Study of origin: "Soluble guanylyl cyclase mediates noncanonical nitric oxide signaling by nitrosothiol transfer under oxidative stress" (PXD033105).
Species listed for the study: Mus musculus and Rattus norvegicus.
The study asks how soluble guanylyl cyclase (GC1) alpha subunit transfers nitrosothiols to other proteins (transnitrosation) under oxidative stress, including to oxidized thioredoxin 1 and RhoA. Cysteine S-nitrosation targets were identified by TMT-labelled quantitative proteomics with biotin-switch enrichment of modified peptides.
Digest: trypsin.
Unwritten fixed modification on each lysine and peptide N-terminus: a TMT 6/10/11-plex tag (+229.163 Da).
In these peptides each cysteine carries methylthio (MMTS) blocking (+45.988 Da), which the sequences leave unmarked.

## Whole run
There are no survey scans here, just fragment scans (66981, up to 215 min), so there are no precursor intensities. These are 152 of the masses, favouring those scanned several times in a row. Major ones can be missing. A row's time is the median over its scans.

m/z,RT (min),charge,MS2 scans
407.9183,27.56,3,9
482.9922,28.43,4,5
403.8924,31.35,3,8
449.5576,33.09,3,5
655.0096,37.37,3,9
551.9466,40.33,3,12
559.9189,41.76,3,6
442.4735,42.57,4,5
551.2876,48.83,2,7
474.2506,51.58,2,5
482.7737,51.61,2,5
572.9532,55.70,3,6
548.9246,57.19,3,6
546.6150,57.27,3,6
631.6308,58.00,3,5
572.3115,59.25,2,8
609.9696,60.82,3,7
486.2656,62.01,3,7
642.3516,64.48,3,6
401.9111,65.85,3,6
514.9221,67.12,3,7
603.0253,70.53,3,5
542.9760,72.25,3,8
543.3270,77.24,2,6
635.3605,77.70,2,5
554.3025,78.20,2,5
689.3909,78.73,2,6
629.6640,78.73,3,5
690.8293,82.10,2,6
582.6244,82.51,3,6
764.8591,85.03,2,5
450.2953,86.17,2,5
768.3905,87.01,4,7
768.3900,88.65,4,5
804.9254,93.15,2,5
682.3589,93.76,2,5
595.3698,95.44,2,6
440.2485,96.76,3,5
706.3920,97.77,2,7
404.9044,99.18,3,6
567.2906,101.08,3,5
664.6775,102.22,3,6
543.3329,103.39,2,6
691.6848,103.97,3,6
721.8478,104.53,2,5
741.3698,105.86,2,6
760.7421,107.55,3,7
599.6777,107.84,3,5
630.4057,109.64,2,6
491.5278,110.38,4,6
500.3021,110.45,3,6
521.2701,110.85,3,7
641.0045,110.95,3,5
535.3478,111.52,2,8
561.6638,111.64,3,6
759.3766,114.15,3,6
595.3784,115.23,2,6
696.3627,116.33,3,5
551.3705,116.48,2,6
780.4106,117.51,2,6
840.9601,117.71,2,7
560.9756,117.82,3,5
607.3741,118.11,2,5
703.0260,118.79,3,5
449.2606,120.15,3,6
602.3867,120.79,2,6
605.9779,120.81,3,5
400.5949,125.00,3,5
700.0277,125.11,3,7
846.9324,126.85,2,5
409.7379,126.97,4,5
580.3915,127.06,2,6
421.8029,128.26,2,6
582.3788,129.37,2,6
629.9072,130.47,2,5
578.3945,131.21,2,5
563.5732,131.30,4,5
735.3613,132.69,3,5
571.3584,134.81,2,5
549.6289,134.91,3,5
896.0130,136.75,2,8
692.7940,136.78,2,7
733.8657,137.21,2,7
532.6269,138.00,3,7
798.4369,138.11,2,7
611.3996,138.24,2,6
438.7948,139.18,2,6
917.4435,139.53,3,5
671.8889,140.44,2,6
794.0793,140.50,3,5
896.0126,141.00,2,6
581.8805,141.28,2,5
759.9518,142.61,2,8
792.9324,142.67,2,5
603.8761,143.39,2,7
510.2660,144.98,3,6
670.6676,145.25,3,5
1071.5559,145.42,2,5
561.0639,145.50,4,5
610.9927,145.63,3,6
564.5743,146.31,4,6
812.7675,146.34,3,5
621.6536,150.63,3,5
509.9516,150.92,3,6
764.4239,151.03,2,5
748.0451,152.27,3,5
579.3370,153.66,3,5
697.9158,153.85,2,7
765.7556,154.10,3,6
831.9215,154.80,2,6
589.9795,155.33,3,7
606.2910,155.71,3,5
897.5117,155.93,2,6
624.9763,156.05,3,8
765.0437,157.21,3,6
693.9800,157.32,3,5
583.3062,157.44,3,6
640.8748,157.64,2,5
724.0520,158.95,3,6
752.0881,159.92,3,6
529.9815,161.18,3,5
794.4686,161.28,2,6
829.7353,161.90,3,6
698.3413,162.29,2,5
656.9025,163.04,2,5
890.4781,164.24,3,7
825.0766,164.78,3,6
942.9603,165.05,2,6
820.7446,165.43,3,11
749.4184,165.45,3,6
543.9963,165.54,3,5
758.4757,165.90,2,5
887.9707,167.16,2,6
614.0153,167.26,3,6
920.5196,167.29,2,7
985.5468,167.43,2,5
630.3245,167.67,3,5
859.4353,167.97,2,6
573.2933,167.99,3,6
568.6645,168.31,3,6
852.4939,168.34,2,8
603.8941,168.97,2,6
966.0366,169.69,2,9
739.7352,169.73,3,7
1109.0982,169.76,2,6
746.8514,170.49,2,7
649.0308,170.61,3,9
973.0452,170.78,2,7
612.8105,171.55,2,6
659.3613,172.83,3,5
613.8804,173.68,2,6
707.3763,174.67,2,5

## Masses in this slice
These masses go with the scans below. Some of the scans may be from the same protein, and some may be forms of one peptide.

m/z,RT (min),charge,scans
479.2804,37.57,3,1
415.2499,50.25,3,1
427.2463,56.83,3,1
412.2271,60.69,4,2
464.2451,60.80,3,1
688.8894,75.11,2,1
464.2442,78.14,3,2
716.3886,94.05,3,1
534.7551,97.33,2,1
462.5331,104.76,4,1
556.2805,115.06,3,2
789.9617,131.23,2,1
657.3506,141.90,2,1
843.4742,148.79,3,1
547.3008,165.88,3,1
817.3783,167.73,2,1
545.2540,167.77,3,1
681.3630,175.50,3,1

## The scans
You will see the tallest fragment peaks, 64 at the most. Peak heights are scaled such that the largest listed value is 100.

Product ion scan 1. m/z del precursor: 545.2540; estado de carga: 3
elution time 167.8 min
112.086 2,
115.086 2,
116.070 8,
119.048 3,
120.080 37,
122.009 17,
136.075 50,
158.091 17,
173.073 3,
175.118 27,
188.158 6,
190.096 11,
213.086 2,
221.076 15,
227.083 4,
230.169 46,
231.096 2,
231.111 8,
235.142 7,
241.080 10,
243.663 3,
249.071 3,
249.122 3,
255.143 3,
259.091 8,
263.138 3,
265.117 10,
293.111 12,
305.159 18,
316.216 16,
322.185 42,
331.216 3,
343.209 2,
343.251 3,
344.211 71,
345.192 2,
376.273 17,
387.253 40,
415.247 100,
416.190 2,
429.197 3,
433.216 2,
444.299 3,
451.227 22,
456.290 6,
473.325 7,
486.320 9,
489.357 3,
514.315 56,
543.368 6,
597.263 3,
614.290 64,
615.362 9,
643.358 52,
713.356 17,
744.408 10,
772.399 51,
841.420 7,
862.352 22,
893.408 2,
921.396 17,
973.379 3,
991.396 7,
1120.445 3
Annotated peaks:
ion	m/z
imm(R-17)	112.086
imm(F)	120.080
imm(Y)	136.075
y1-17	158.091
y1	175.118
int CV-28	221.076
intact tag	230.169
int EE-28	231.096
int VY-28	235.142
int EE-18	241.080
int CV	249.071
int EE	259.091
int VY	263.138
int YE-28	265.117
int YE	293.111
y2-17	305.159
a1	316.216
y2	322.185
b1	344.211
a2	387.253
b2	415.247
int AVEE	429.197
y3-18	433.216
y3	451.227
a3	486.320
b3	514.315
y4-17	597.263
y4	614.290
a4	615.362
b4	643.358
y5	713.356
a5	744.408
b5	772.399
y6	862.352
b6	921.396
y7-18	973.379
y7	991.396
y8	1120.445
Best hit: NAVEECVYEFR
Estimated confidence: 0.99
Source protein: Heat shock protein 105 kDa (Hsph1, Q66HA8, Rattus norvegicus)

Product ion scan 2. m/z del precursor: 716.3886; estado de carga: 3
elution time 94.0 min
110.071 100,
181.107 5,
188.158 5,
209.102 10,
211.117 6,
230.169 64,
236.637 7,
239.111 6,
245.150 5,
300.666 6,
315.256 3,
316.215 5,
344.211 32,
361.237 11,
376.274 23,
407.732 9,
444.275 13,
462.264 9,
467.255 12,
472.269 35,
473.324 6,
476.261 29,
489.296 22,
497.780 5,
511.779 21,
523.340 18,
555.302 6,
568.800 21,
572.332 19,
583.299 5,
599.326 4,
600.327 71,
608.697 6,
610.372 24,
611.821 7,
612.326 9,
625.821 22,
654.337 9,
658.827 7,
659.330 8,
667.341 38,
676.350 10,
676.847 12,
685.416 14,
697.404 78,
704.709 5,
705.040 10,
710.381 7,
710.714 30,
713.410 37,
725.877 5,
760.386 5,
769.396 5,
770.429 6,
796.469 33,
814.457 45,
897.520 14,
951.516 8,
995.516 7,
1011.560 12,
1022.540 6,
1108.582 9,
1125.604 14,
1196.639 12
Annotated peaks:
ion	m/z
imm(H)	110.071
int HA-28	181.107
int HA	209.102
int TH-28	211.117
intact tag	230.169
int TH	239.111
a1	316.215
b1	344.211
y1	376.274
a2	444.275
b6-18^2	467.255
b2	472.269
b6^2	476.261
b7^2	511.779
y2	523.340
b8^2	568.800
a3	572.332
b3-17	583.299
b3	600.327
y3	610.372
b9^2	625.821
b10-18^2	667.341
b10^2	676.350
b10^2 13C	676.847
a4	685.416
y4	697.404
parent-18^3	710.381
parent-17^3	710.714
b4	713.410
b11^2	725.877
b12-18^2	760.386
b12^2	769.396
y5	796.469
b5	814.457
y6	897.520
b6	951.516
y7	1011.560
y8-17	1108.582
y8	1125.604
y9	1196.639
Best hit: NQQITHANNTVSSFK
Estimated confidence: 0.99
Source protein: Heat shock protein 105 kDa (Hsph1, Q66HA8, Rattus norvegicus)

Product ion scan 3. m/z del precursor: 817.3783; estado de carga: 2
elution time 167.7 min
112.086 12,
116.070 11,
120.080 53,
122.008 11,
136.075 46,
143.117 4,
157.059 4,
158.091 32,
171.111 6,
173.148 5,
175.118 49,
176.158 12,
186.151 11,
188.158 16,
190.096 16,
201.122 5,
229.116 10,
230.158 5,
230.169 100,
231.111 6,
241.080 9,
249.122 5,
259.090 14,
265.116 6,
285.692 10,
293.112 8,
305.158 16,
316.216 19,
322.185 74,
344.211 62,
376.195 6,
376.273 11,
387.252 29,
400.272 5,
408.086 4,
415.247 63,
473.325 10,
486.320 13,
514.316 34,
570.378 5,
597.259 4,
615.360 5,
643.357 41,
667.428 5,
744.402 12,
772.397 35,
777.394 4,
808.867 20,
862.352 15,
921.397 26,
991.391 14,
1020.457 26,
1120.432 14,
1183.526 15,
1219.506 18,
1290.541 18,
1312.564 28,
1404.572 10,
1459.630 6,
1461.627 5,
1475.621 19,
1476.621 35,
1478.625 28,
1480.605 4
The same neutral mass as scan 1, in a different charge state and at about the same time. The peaks in common include scan 1's b4, b5, b6, y1, y2, y6, y7 and y8.
Annotated peaks:
ion	m/z
imm(R-17)	112.086
imm(F)	120.080
imm(Y)	136.075
int AV-28	143.117
y1-17	158.091
int AV	171.111
y1	175.118
int VE-28	201.122
int VE	229.116
intact tag	230.169
int EE-18	241.080
int EE	259.090
int YE-28	265.116
int YE	293.112
y2-17	305.158
a1	316.216
y2	322.185
b1	344.211
a2	387.252
int EEC	408.086
b2	415.247
a3	486.320
b3	514.316
y4-17	597.259
a4	615.360
b4	643.357
a5	744.402
b5	772.397
parent-17^2	808.867
y6	862.352
b6	921.397
y7	991.391
b7	1020.457
y8	1120.432
b8	1183.526
y9	1219.506
y10	1290.541
b9	1312.564
b10	1459.630
Best hit: NAVEECVYEFR
Estimated confidence: 0.99
Source protein: Heat shock protein 105 kDa (Hsph1, Q66HA8, Rattus norvegicus)

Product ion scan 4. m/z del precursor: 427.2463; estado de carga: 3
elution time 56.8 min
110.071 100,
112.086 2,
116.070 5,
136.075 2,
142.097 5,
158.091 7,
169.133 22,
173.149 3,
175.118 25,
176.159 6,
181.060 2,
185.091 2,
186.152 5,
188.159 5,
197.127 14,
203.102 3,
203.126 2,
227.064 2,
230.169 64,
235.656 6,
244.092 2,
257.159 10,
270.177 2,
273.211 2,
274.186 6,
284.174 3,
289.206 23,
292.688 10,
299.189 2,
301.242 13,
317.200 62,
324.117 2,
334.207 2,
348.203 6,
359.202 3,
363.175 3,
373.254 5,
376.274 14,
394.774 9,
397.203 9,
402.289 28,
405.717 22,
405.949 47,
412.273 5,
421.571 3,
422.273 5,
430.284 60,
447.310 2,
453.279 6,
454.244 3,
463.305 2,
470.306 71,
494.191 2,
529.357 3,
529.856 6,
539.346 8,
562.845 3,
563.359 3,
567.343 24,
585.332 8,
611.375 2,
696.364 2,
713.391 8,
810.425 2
Annotated peaks:
ion	m/z
imm(H)	110.071
imm(R-17)	112.086
y1-17	158.091
int PV-28	169.133
y1	175.118
int PV	197.127
intact tag	230.169
y4^2	235.656
int QD	244.092
y2-17	257.159
y2	274.186
b3^2	284.174
a1	289.206
b1	317.200
b4^2	348.203
y3	373.254
b5-17^2	397.203
a2	402.289
b5^2	405.717
b2-18	412.273
parent-17^3	421.571
b2	430.284
y4-17	453.279
b6^2	454.244
y4	470.306
a3	539.346
b3	567.343
y5	585.332
y6-17	696.364
y6	713.391
b5	810.425
Best hit: SLHQDPVVR
Estimated confidence: 0.99
Source protein: Heat shock protein 105 kDa (Hsph1, Q66HA8, Rattus norvegicus)

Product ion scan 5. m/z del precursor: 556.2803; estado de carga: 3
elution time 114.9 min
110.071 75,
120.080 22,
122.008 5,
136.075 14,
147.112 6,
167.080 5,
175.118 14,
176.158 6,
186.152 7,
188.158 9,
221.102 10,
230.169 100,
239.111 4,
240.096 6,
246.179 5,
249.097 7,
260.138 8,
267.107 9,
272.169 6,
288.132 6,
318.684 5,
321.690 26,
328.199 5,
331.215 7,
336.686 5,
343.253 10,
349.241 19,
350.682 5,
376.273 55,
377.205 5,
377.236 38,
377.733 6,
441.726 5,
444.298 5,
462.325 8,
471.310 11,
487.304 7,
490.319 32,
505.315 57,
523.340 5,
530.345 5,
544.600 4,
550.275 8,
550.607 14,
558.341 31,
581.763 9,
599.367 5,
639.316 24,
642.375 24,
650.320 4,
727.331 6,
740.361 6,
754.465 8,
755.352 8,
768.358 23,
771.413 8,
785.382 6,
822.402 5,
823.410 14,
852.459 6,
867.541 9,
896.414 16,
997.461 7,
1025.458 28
Annotated peaks:
ion	m/z
imm(H)	110.071
imm(F)	120.080
intact tag	230.169
int EH-28	239.111
int EH-18	249.097
int EH	267.107
y3^2	321.690
a1	349.241
y1	376.273
y4-18^2	377.205
b1	377.236
y5-17^2	441.726
a2	462.325
y2-18	487.304
b2	490.319
y2	505.315
parent-18^3	550.275
parent-17^3	550.607
b7^2	581.763
b3	639.316
y3	642.375
a4	740.361
b4	768.358
y4	771.413
b5	896.414
a6	997.461
b6	1025.458
Best hit: FICEQEHEK
Estimated confidence: 0.99
Source protein: Heat shock protein 105 kDa (Hsph1, Q66HA8, Rattus norvegicus)

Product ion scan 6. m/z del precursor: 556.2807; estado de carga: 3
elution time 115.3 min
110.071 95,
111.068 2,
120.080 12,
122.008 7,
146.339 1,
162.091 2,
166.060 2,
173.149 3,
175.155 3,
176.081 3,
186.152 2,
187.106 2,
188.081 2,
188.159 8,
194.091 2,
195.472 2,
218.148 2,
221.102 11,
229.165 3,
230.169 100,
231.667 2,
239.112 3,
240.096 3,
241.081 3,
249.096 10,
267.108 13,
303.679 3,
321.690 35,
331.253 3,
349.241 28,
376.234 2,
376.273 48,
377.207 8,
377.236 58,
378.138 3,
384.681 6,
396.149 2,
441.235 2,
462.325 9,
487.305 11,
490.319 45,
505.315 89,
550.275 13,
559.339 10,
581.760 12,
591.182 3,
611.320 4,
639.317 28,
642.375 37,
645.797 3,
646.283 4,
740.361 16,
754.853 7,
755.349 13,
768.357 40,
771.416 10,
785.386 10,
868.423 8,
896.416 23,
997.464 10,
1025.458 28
The same precursor as scan 5 and at about the same time. Shared peaks include scan 5's b5, b6, b7^2, y1, y2, y3, y3^2 and y4.
Annotated peaks:
ion	m/z
imm(H)	110.071
imm(F)	120.080
intact tag	230.169
int EH-28	239.112
int EH-18	249.096
int EH	267.108
y3^2	321.690
a1	349.241
y1	376.273
y4-18^2	377.207
b1	377.236
int EHE-18	378.138
int EHE	396.149
y5-18^2	441.235
a2	462.325
y2-18	487.305
b2	490.319
y2	505.315
parent-18^3	550.275
b7^2	581.760
a3	611.320
b3	639.317
y3	642.375
y8^2	645.797
b8^2	646.283
a4	740.361
b4	768.357
y4	771.416
a5	868.423
b5	896.416
a6	997.464
b6	1025.458
Best hit: FICEQEHEK
Estimated confidence: 0.99
Source protein: Heat shock protein 105 kDa (Hsph1, Q66HA8, Rattus norvegicus)

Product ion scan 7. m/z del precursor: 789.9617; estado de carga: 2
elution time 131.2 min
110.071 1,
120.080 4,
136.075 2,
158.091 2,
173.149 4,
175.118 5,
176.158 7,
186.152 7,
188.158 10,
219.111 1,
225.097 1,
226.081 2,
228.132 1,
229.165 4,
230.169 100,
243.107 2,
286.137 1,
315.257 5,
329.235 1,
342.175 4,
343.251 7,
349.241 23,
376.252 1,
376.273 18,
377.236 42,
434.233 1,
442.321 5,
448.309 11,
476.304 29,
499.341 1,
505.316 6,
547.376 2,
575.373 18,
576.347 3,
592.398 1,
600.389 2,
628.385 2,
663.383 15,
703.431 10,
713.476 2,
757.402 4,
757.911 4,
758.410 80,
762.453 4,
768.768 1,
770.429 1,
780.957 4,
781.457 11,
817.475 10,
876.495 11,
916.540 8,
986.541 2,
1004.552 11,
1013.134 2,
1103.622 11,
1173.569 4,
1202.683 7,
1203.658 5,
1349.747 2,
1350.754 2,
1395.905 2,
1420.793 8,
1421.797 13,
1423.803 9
Annotated peaks:
ion	m/z
imm(F)	120.080
int VQ	228.132
intact tag	230.169
int QN	243.107
int VQN	342.175
a1	349.241
y1	376.273
b1	377.236
a2	448.309
b2	476.304
y2	505.316
a3	547.376
b3	575.373
y3	576.347
y4	663.383
b4	703.431
y5	762.453
parent-18^2	780.957
parent-17^2	781.457
b5	817.475
y6	876.495
b6	916.540
b7-17	986.541
y7	1004.552
y8	1103.622
y9	1202.683
b9	1203.658
Best hit: FVVQNVSAQ(+0.98)K
Estimated confidence: 0.99
Source protein: Heat shock protein 105 kDa (Hsph1, Q66HA8, Rattus norvegicus)

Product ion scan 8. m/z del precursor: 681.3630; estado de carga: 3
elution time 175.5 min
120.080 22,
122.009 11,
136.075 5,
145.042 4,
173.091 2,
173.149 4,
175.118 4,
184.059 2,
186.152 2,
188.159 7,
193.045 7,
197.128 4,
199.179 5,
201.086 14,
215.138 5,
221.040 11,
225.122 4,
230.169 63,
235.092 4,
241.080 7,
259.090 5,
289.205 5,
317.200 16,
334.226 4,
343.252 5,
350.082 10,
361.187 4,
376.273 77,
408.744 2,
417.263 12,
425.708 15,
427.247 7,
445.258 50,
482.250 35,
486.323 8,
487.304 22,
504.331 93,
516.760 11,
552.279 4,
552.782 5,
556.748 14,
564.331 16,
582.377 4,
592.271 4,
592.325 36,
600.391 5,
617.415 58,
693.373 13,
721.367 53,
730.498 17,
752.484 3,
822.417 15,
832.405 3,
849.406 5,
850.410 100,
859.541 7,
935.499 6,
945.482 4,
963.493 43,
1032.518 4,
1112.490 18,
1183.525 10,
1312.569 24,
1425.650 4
Annotated peaks:
ion	m/z
imm(F)	120.080
int AE-28	173.091
int CA-28	193.045
int AE	201.086
int CA	221.040
intact tag	230.169
int EE-18	241.080
int EE	259.090
a1	289.205
b1	317.200
int CAE	350.082
y1	376.273
a2	417.263
b2-18	427.247
b2	445.258
y2-18	486.323
y2-17	487.304
y2	504.331
a3	564.331
b3	592.325
y3-17	600.391
y3	617.415
a4	693.373
b4	721.367
y4	730.498
a5	822.417
b5-18	832.405
b5	850.410
y5	859.541
a6	935.499
b6-18	945.482
b6	963.493
b7	1112.490
b8	1183.525
b9	1312.569
b10	1425.650
Best hit: SQFEELCAELLQK
Estimated confidence: 0.90
Source protein: Heat shock protein 105 kDa (Hsph1, Q66HA8, Rattus norvegicus)

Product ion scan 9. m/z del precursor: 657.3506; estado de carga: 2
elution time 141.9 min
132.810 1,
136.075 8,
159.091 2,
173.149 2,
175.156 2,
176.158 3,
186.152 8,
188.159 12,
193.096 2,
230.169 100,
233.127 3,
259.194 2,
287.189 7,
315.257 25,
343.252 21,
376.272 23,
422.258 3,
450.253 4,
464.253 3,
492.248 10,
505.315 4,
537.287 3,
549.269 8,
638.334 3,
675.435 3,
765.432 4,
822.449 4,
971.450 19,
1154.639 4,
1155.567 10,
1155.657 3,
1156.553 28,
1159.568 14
Annotated peaks:
ion	m/z
imm(Y)	136.075
intact tag	230.169
a1	315.257
b1	343.252
y1	376.272
a2	464.253
b2	492.248
y2	505.315
b3	549.269
y4	765.432
y5	822.449
y6	971.450
Best hit: LCGPYEK
Estimated confidence: 0.99
Source protein: Heat shock protein 105 kDa (Hsph1, Q66HA8, Rattus norvegicus)

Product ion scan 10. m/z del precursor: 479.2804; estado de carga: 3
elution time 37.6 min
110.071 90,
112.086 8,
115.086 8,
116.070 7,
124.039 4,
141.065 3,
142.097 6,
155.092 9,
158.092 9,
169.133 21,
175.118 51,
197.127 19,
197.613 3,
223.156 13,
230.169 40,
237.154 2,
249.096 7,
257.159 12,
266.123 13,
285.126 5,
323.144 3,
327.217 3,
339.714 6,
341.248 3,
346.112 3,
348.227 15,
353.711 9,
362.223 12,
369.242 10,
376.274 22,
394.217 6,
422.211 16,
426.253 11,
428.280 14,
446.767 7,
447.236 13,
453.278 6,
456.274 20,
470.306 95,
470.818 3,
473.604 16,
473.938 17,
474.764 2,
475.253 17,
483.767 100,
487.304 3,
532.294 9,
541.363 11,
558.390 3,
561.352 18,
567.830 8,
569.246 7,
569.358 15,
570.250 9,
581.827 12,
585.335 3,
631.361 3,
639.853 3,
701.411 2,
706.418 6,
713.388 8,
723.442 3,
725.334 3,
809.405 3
Relative to scan 4, the neutral mass is about 156.10 Da heavier. Shared peaks include scan 4's y1, y4, y5 and y6. Shifted by that mass, divided by the ion's charge: scan 4's b3 to 723.442 (b4 here), b3^2 to 362.223 (b4^2 here), b4^2 to 426.253 (b5^2 here), b5^2 to 483.767 (b6^2 here), b6^2 to 532.294 (b7^2 here).
Annotated peaks:
ion	m/z
imm(H)	110.071
imm(R-17)	112.086
y1-17	158.092
int PV-28	169.133
y1	175.118
int PV	197.127
intact tag	230.169
b2^2	237.154
y2-17	257.159
int HQ	266.123
b4-17^2	353.711
b4^2	362.223
b5^2	426.253
y4-17	453.278
b2-17	456.274
y4	470.306
parent-17^3	473.604
parent-17^3 13C	473.938
b6-18^2	474.764
b6-17^2	475.253
b6^2	483.767
b7^2	532.294
a3	558.390
b3-17	569.358
b8^2	581.827
y5	585.335
b9^2	631.361
b4-17	706.418
y6	713.388
b4	723.442
Best hit: RSLHQDPVVR
Estimated confidence: 0.99
Source protein: Heat shock protein 105 kDa (Hsph1, Q66HA8, Rattus norvegicus)

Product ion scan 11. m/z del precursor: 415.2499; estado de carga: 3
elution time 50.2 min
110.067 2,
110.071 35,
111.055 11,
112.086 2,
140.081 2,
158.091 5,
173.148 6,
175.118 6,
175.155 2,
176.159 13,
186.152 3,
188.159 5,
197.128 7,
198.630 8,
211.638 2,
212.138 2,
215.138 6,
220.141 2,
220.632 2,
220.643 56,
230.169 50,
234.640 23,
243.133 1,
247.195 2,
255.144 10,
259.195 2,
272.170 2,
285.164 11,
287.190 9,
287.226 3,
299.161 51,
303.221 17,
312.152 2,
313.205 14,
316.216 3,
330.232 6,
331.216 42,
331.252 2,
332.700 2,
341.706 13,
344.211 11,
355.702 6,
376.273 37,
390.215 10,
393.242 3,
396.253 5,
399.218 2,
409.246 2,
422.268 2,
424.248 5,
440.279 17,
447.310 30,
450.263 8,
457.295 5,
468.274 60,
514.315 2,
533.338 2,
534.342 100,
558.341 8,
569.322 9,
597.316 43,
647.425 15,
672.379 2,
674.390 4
Annotated peaks:
ion	m/z
imm(H)	110.071
int EI-28	215.138
intact tag	230.169
b2^2	234.640
int EI	243.133
b3^2	299.161
a1	303.221
b1	331.216
b4^2	355.702
y1	376.273
b5-18^2	390.215
b5^2	399.218
parent-18^3	409.246
a2	440.279
y2	447.310
b2-18	450.263
b2	468.274
y3	534.342
a3	569.322
b3	597.316
y4	647.425
Best hit: THEISAK
Estimated confidence: 0.99
Source protein: Heat shock protein 105 kDa (Hsph1, Q66HA8, Rattus norvegicus)

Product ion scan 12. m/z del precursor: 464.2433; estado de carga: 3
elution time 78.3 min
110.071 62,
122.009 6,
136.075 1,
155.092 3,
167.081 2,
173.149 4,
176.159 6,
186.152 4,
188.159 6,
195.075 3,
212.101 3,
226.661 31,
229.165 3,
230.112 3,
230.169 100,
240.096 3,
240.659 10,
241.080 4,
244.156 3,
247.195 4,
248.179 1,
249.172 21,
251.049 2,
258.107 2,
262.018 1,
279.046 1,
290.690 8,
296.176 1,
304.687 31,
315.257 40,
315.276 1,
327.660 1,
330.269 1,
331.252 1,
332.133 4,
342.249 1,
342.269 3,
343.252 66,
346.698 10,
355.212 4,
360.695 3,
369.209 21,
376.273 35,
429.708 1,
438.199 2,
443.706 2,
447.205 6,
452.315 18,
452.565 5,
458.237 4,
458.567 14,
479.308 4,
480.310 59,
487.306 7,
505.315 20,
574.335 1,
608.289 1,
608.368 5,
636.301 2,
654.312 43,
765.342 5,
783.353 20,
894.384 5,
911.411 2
Annotated peaks:
ion	m/z
imm(H)	110.071
int QE-28	230.112
intact tag	230.169
int QE-18	240.096
b2^2	240.659
y2-18^2	244.156
int EC-28	251.049
int QE	258.107
int EC	279.046
b3-17^2	296.176
b3^2	304.687
a1	315.257
y3^2	327.660
b1	343.252
b4-17^2	360.695
b4^2	369.209
y1	376.273
b5^2	443.706
y5-18^2	447.205
a2	452.315
parent-18^3	458.237
parent-17^3	458.567
b2	480.310
y2-18	487.306
y2	505.315
b3	608.368
y3-18	636.301
y3	654.312
y4-18	765.342
y4	783.353
y5-17	894.384
y5	911.411
Best hit: LHQECEK
Estimated confidence: 0.99
Source protein: Heat shock protein 105 kDa (Hsph1, Q66HA8, Rattus norvegicus)

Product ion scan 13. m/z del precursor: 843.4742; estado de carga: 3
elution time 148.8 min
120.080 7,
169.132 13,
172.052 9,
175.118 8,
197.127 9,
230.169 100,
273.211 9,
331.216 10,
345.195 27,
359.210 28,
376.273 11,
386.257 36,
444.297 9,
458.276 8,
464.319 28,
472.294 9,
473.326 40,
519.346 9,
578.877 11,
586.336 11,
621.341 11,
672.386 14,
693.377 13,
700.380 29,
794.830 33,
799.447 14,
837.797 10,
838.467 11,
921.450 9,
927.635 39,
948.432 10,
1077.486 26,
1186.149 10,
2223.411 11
Annotated peaks:
ion	m/z
int PV-28	169.132
int PV	197.127
intact tag	230.169
a1	331.216
b1	359.210
y1	376.273
a2	444.297
y4^2	464.319
b2	472.294
y2	473.326
y6^2	578.877
b3	586.336
a4	672.386
b4	700.380
b5	799.447
parent-17^3	837.797
y4	927.635
b6	948.432
b7	1077.486
Best hit: ELNNVCEPVVTQPKPK
Estimated confidence: 0.99
Source protein: Heat shock protein 105 kDa (Hsph1, Q66HA8, Rattus norvegicus)

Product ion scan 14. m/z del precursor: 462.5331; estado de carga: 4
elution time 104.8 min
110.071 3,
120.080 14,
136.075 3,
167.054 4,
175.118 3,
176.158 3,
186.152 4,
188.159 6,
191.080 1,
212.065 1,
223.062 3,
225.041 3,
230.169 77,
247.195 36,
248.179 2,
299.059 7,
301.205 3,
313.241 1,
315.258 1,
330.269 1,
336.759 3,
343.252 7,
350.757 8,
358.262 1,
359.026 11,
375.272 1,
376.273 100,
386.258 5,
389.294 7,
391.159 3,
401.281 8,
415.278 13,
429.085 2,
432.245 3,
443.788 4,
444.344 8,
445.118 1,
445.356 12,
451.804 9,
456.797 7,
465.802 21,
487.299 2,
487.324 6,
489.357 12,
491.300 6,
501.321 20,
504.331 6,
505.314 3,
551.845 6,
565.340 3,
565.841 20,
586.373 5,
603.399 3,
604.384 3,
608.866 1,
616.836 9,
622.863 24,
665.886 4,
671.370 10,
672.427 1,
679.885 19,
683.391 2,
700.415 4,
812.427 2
Annotated peaks:
ion	m/z
intact tag	230.169
a1	315.258
b1	343.252
b2^2	350.757
y1-18	358.262
y1	376.273
b3^2	415.278
b4-18^2	456.797
b4^2	465.802
y2	489.357
b5^2	501.321
b6^2	565.841
y3-17	586.373
y3	603.399
b7^2	622.863
b8-17^2	671.370
b8^2	679.885
y4-17	700.415
Best hit: LKETAENNLK
Estimated confidence: 0.99
Source protein: Heat shock protein 105 kDa (Hsph1, Q66HA8, Rattus norvegicus)

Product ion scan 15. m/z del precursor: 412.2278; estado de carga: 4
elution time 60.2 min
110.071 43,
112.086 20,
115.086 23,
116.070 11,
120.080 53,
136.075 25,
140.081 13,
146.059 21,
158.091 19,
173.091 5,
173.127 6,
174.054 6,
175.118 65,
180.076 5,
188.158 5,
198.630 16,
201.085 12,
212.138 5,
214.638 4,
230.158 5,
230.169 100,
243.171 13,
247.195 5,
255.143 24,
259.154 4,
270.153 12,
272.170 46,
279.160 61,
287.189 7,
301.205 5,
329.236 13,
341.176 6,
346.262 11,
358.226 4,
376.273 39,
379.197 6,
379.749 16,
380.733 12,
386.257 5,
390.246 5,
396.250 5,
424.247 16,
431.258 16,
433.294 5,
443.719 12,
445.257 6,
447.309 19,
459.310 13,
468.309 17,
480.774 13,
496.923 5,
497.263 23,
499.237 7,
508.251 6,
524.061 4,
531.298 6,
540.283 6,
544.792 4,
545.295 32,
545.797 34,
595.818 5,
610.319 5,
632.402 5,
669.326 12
Annotated peaks:
ion	m/z
imm(R-17)	112.086
imm(F)	120.080
y1-17	158.091
int EA-28	173.091
y1	175.118
int EA	201.085
y3^2	214.638
intact tag	230.169
b2^2	243.171
y2-17	255.143
y4-18^2	270.153
y2	272.170
y4^2	279.160
b1	329.236
y6^2	379.197
b4^2	380.733
y7^2	443.719
b5^2	445.257
b2-17	468.309
b6^2	480.774
y8-17^2	499.237
y4-17	540.283
b7^2	545.295
b7^2 13C	545.797
b3	632.402
y5-17	669.326
Best hit: VRFQEAEERPR
Estimated confidence: 0.99
Source protein: Heat shock protein 105 kDa (Hsph1, Q66HA8, Rattus norvegicus)

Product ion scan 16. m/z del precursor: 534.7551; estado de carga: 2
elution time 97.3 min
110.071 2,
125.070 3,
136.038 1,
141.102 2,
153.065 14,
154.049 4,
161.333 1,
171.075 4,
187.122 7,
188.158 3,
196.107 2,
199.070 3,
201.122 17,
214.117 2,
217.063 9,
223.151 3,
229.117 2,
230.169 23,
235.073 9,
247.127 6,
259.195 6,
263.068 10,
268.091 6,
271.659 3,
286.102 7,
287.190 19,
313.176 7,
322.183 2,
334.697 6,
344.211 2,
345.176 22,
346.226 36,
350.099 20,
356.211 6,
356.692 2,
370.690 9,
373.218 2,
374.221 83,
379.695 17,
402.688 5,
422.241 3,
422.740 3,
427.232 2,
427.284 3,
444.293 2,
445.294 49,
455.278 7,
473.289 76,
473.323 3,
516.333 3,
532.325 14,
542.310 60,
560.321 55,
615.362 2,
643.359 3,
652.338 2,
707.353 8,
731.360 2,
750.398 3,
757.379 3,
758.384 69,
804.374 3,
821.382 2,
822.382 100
Annotated peaks:
ion	m/z
int SM(+15.99)-18	217.063
y2-18	229.117
intact tag	230.169
int SM(+15.99)	235.073
y2	247.127
a1	259.195
int M(+15.99)D	263.068
b1	287.190
a2	346.226
int SM(+15.99)D	350.099
b2-18	356.211
b2	374.221
a3	445.294
b3-18	455.278
b3	473.289
a4	532.325
b4-18	542.310
b4	560.321
b5-64	643.359
b5	707.353
b6-64	758.384
b6-18	804.374
b6	822.382
Best hit: GSVSM(+15.99)DLD
Estimated confidence: 0.99
Source protein: Heat shock protein 105 kDa (Hsph1, Q66HA8, Rattus norvegicus)

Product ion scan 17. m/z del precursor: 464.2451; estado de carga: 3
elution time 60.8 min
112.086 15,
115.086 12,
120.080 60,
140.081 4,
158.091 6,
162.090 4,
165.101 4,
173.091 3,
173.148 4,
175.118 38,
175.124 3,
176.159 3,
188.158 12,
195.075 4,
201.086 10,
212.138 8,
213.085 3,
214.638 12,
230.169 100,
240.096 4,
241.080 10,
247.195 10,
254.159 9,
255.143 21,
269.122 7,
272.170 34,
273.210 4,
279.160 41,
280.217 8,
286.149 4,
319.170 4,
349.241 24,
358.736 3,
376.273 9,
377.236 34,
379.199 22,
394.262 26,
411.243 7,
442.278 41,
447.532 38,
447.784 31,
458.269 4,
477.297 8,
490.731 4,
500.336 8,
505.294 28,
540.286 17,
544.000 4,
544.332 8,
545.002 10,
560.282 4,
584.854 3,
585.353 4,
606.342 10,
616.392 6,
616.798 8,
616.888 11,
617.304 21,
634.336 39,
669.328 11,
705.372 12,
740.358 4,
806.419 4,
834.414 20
Relative to scan 15, this peptide measures about 255.17 Da lighter. The peaks in common include that scan's y1, y2, y3^2, y4^2 and y6^2. Shifted by that mass: that scan's b3 to 377.236 (b1 here).
Annotated peaks:
ion	m/z
imm(R-17)	112.086
imm(F)	120.080
y1-17	158.091
int EA-28	173.091
y1	175.118
int EA	201.086
y3^2	214.638
intact tag	230.169
y2-18	254.159
y2-17	255.143
y2	272.170
y4^2	279.160
int ER	286.149
a1	349.241
b1	377.236
y6^2	379.199
y3-17	411.243
a2	477.297
b2	505.294
y4-17	540.286
b7^2	560.282
a3	606.342
b3-17	617.304
b3	634.336
y5-17	669.328
b4	705.372
y6-17	740.358
a5	806.419
b5	834.414
Best hit: FQEAEERPR
Estimated confidence: 0.99
Source protein: Heat shock protein 105 kDa (Hsph1, Q66HA8, Rattus norvegicus)

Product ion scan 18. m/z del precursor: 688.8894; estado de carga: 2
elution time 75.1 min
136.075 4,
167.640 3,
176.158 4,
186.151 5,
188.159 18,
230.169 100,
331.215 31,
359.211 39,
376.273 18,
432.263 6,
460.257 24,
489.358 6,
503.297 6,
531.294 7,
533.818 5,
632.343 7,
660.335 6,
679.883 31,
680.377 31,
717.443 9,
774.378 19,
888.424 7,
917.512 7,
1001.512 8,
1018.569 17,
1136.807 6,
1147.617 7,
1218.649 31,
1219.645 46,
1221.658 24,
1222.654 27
Annotated peaks:
ion	m/z
intact tag	230.169
a1	331.215
b1	359.211
y1	376.273
a2	432.263
b2	460.257
y2	489.358
a3	503.297
b3	531.294
a4	632.343
b4	660.335
parent-18^2	679.883
parent-17^2	680.377
y4	717.443
b5	774.378
b6	888.424
y6	917.512
b7	1001.512
y7	1018.569
Best hit: ETAENNLK
Estimated confidence: 0.99
Source protein: Heat shock protein 105 kDa (Hsph1, Q66HA8, Rattus norvegicus)

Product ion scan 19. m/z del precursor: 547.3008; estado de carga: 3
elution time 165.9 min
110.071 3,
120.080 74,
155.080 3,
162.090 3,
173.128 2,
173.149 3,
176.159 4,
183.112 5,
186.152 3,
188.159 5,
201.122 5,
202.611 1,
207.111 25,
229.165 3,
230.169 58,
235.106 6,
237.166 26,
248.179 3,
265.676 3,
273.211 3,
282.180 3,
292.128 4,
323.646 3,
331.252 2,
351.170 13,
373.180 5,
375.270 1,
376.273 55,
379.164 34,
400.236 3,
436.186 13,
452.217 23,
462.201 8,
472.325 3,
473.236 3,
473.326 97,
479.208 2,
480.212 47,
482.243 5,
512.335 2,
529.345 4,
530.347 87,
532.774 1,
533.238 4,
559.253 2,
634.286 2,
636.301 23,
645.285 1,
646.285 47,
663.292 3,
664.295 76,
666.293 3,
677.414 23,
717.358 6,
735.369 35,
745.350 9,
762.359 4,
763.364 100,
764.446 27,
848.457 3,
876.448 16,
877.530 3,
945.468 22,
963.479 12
Annotated peaks:
ion	m/z
imm(F)	120.080
int GP	155.080
int IS-28	173.128
int IS-18	183.112
int IS	201.122
int SF-28	207.111
intact tag	230.169
int SF	235.106
y2^2	237.166
y3^2	265.676
int SFG	292.128
a1	351.170
y1	376.273
b1	379.164
a2	452.217
b2-18	462.201
y2	473.326
b2	480.212
y3-18	512.335
y3	530.347
b3-18	559.253
a4	636.301
b4-18	646.285
b4	664.295
y4	677.414
a5	735.369
b5-18	745.350
b5	763.364
y5	764.446
a6	848.457
b6	876.448
y6	877.530
b7-18	945.468
b7	963.479
Best hit: CTPSVISFGPK
Estimated confidence: 0.99
Source protein: Heat shock protein 105 kDa (Hsph1, Q66HA8, Rattus norvegicus)

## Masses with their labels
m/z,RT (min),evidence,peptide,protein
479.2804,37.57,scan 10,RSLHQDPVVR,Hsph1
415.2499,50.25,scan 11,THEISAK,Hsph1
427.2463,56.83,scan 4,SLHQDPVVR,Hsph1
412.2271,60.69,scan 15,VRFQEAEERPR,Hsph1
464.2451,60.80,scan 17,FQEAEERPR,Hsph1
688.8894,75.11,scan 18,ETAENNLK,Hsph1
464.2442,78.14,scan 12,LHQECEK,Hsph1
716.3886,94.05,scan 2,NQQITHANNTVSSFK,Hsph1
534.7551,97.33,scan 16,GSVSM(+15.99)DLD,Hsph1
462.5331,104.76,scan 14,LKETAENNLK,Hsph1
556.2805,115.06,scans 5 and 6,FICEQEHEK,Hsph1
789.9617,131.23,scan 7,FVVQNVSAQ(+0.98)K,Hsph1
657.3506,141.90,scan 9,LCGPYEK,Hsph1
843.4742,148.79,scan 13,ELNNVCEPVVTQPKPK,Hsph1
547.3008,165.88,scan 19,CTPSVISFGPK,Hsph1
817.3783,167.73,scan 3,NAVEECVYEFR,Hsph1
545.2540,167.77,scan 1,NAVEECVYEFR,Hsph1
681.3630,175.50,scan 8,SQFEELCAELLQK,Hsph1

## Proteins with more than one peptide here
- Scans 1, 2, 3, 4, 5, 6, 7, 8, 9, 10, 11, 12, 13, 14, 15, 16, 17, 18 and 19: 17 peptides of Heat shock protein 105 kDa (Hsph1, Q66HA8, Rattus norvegicus). These scans cover residues 34-44, 54-68, 125-134, 266-272, 304-316, 462-471, 637-647, 650-665, 705-715, 773-789, 792-807 and 851-858 of its 858 residues.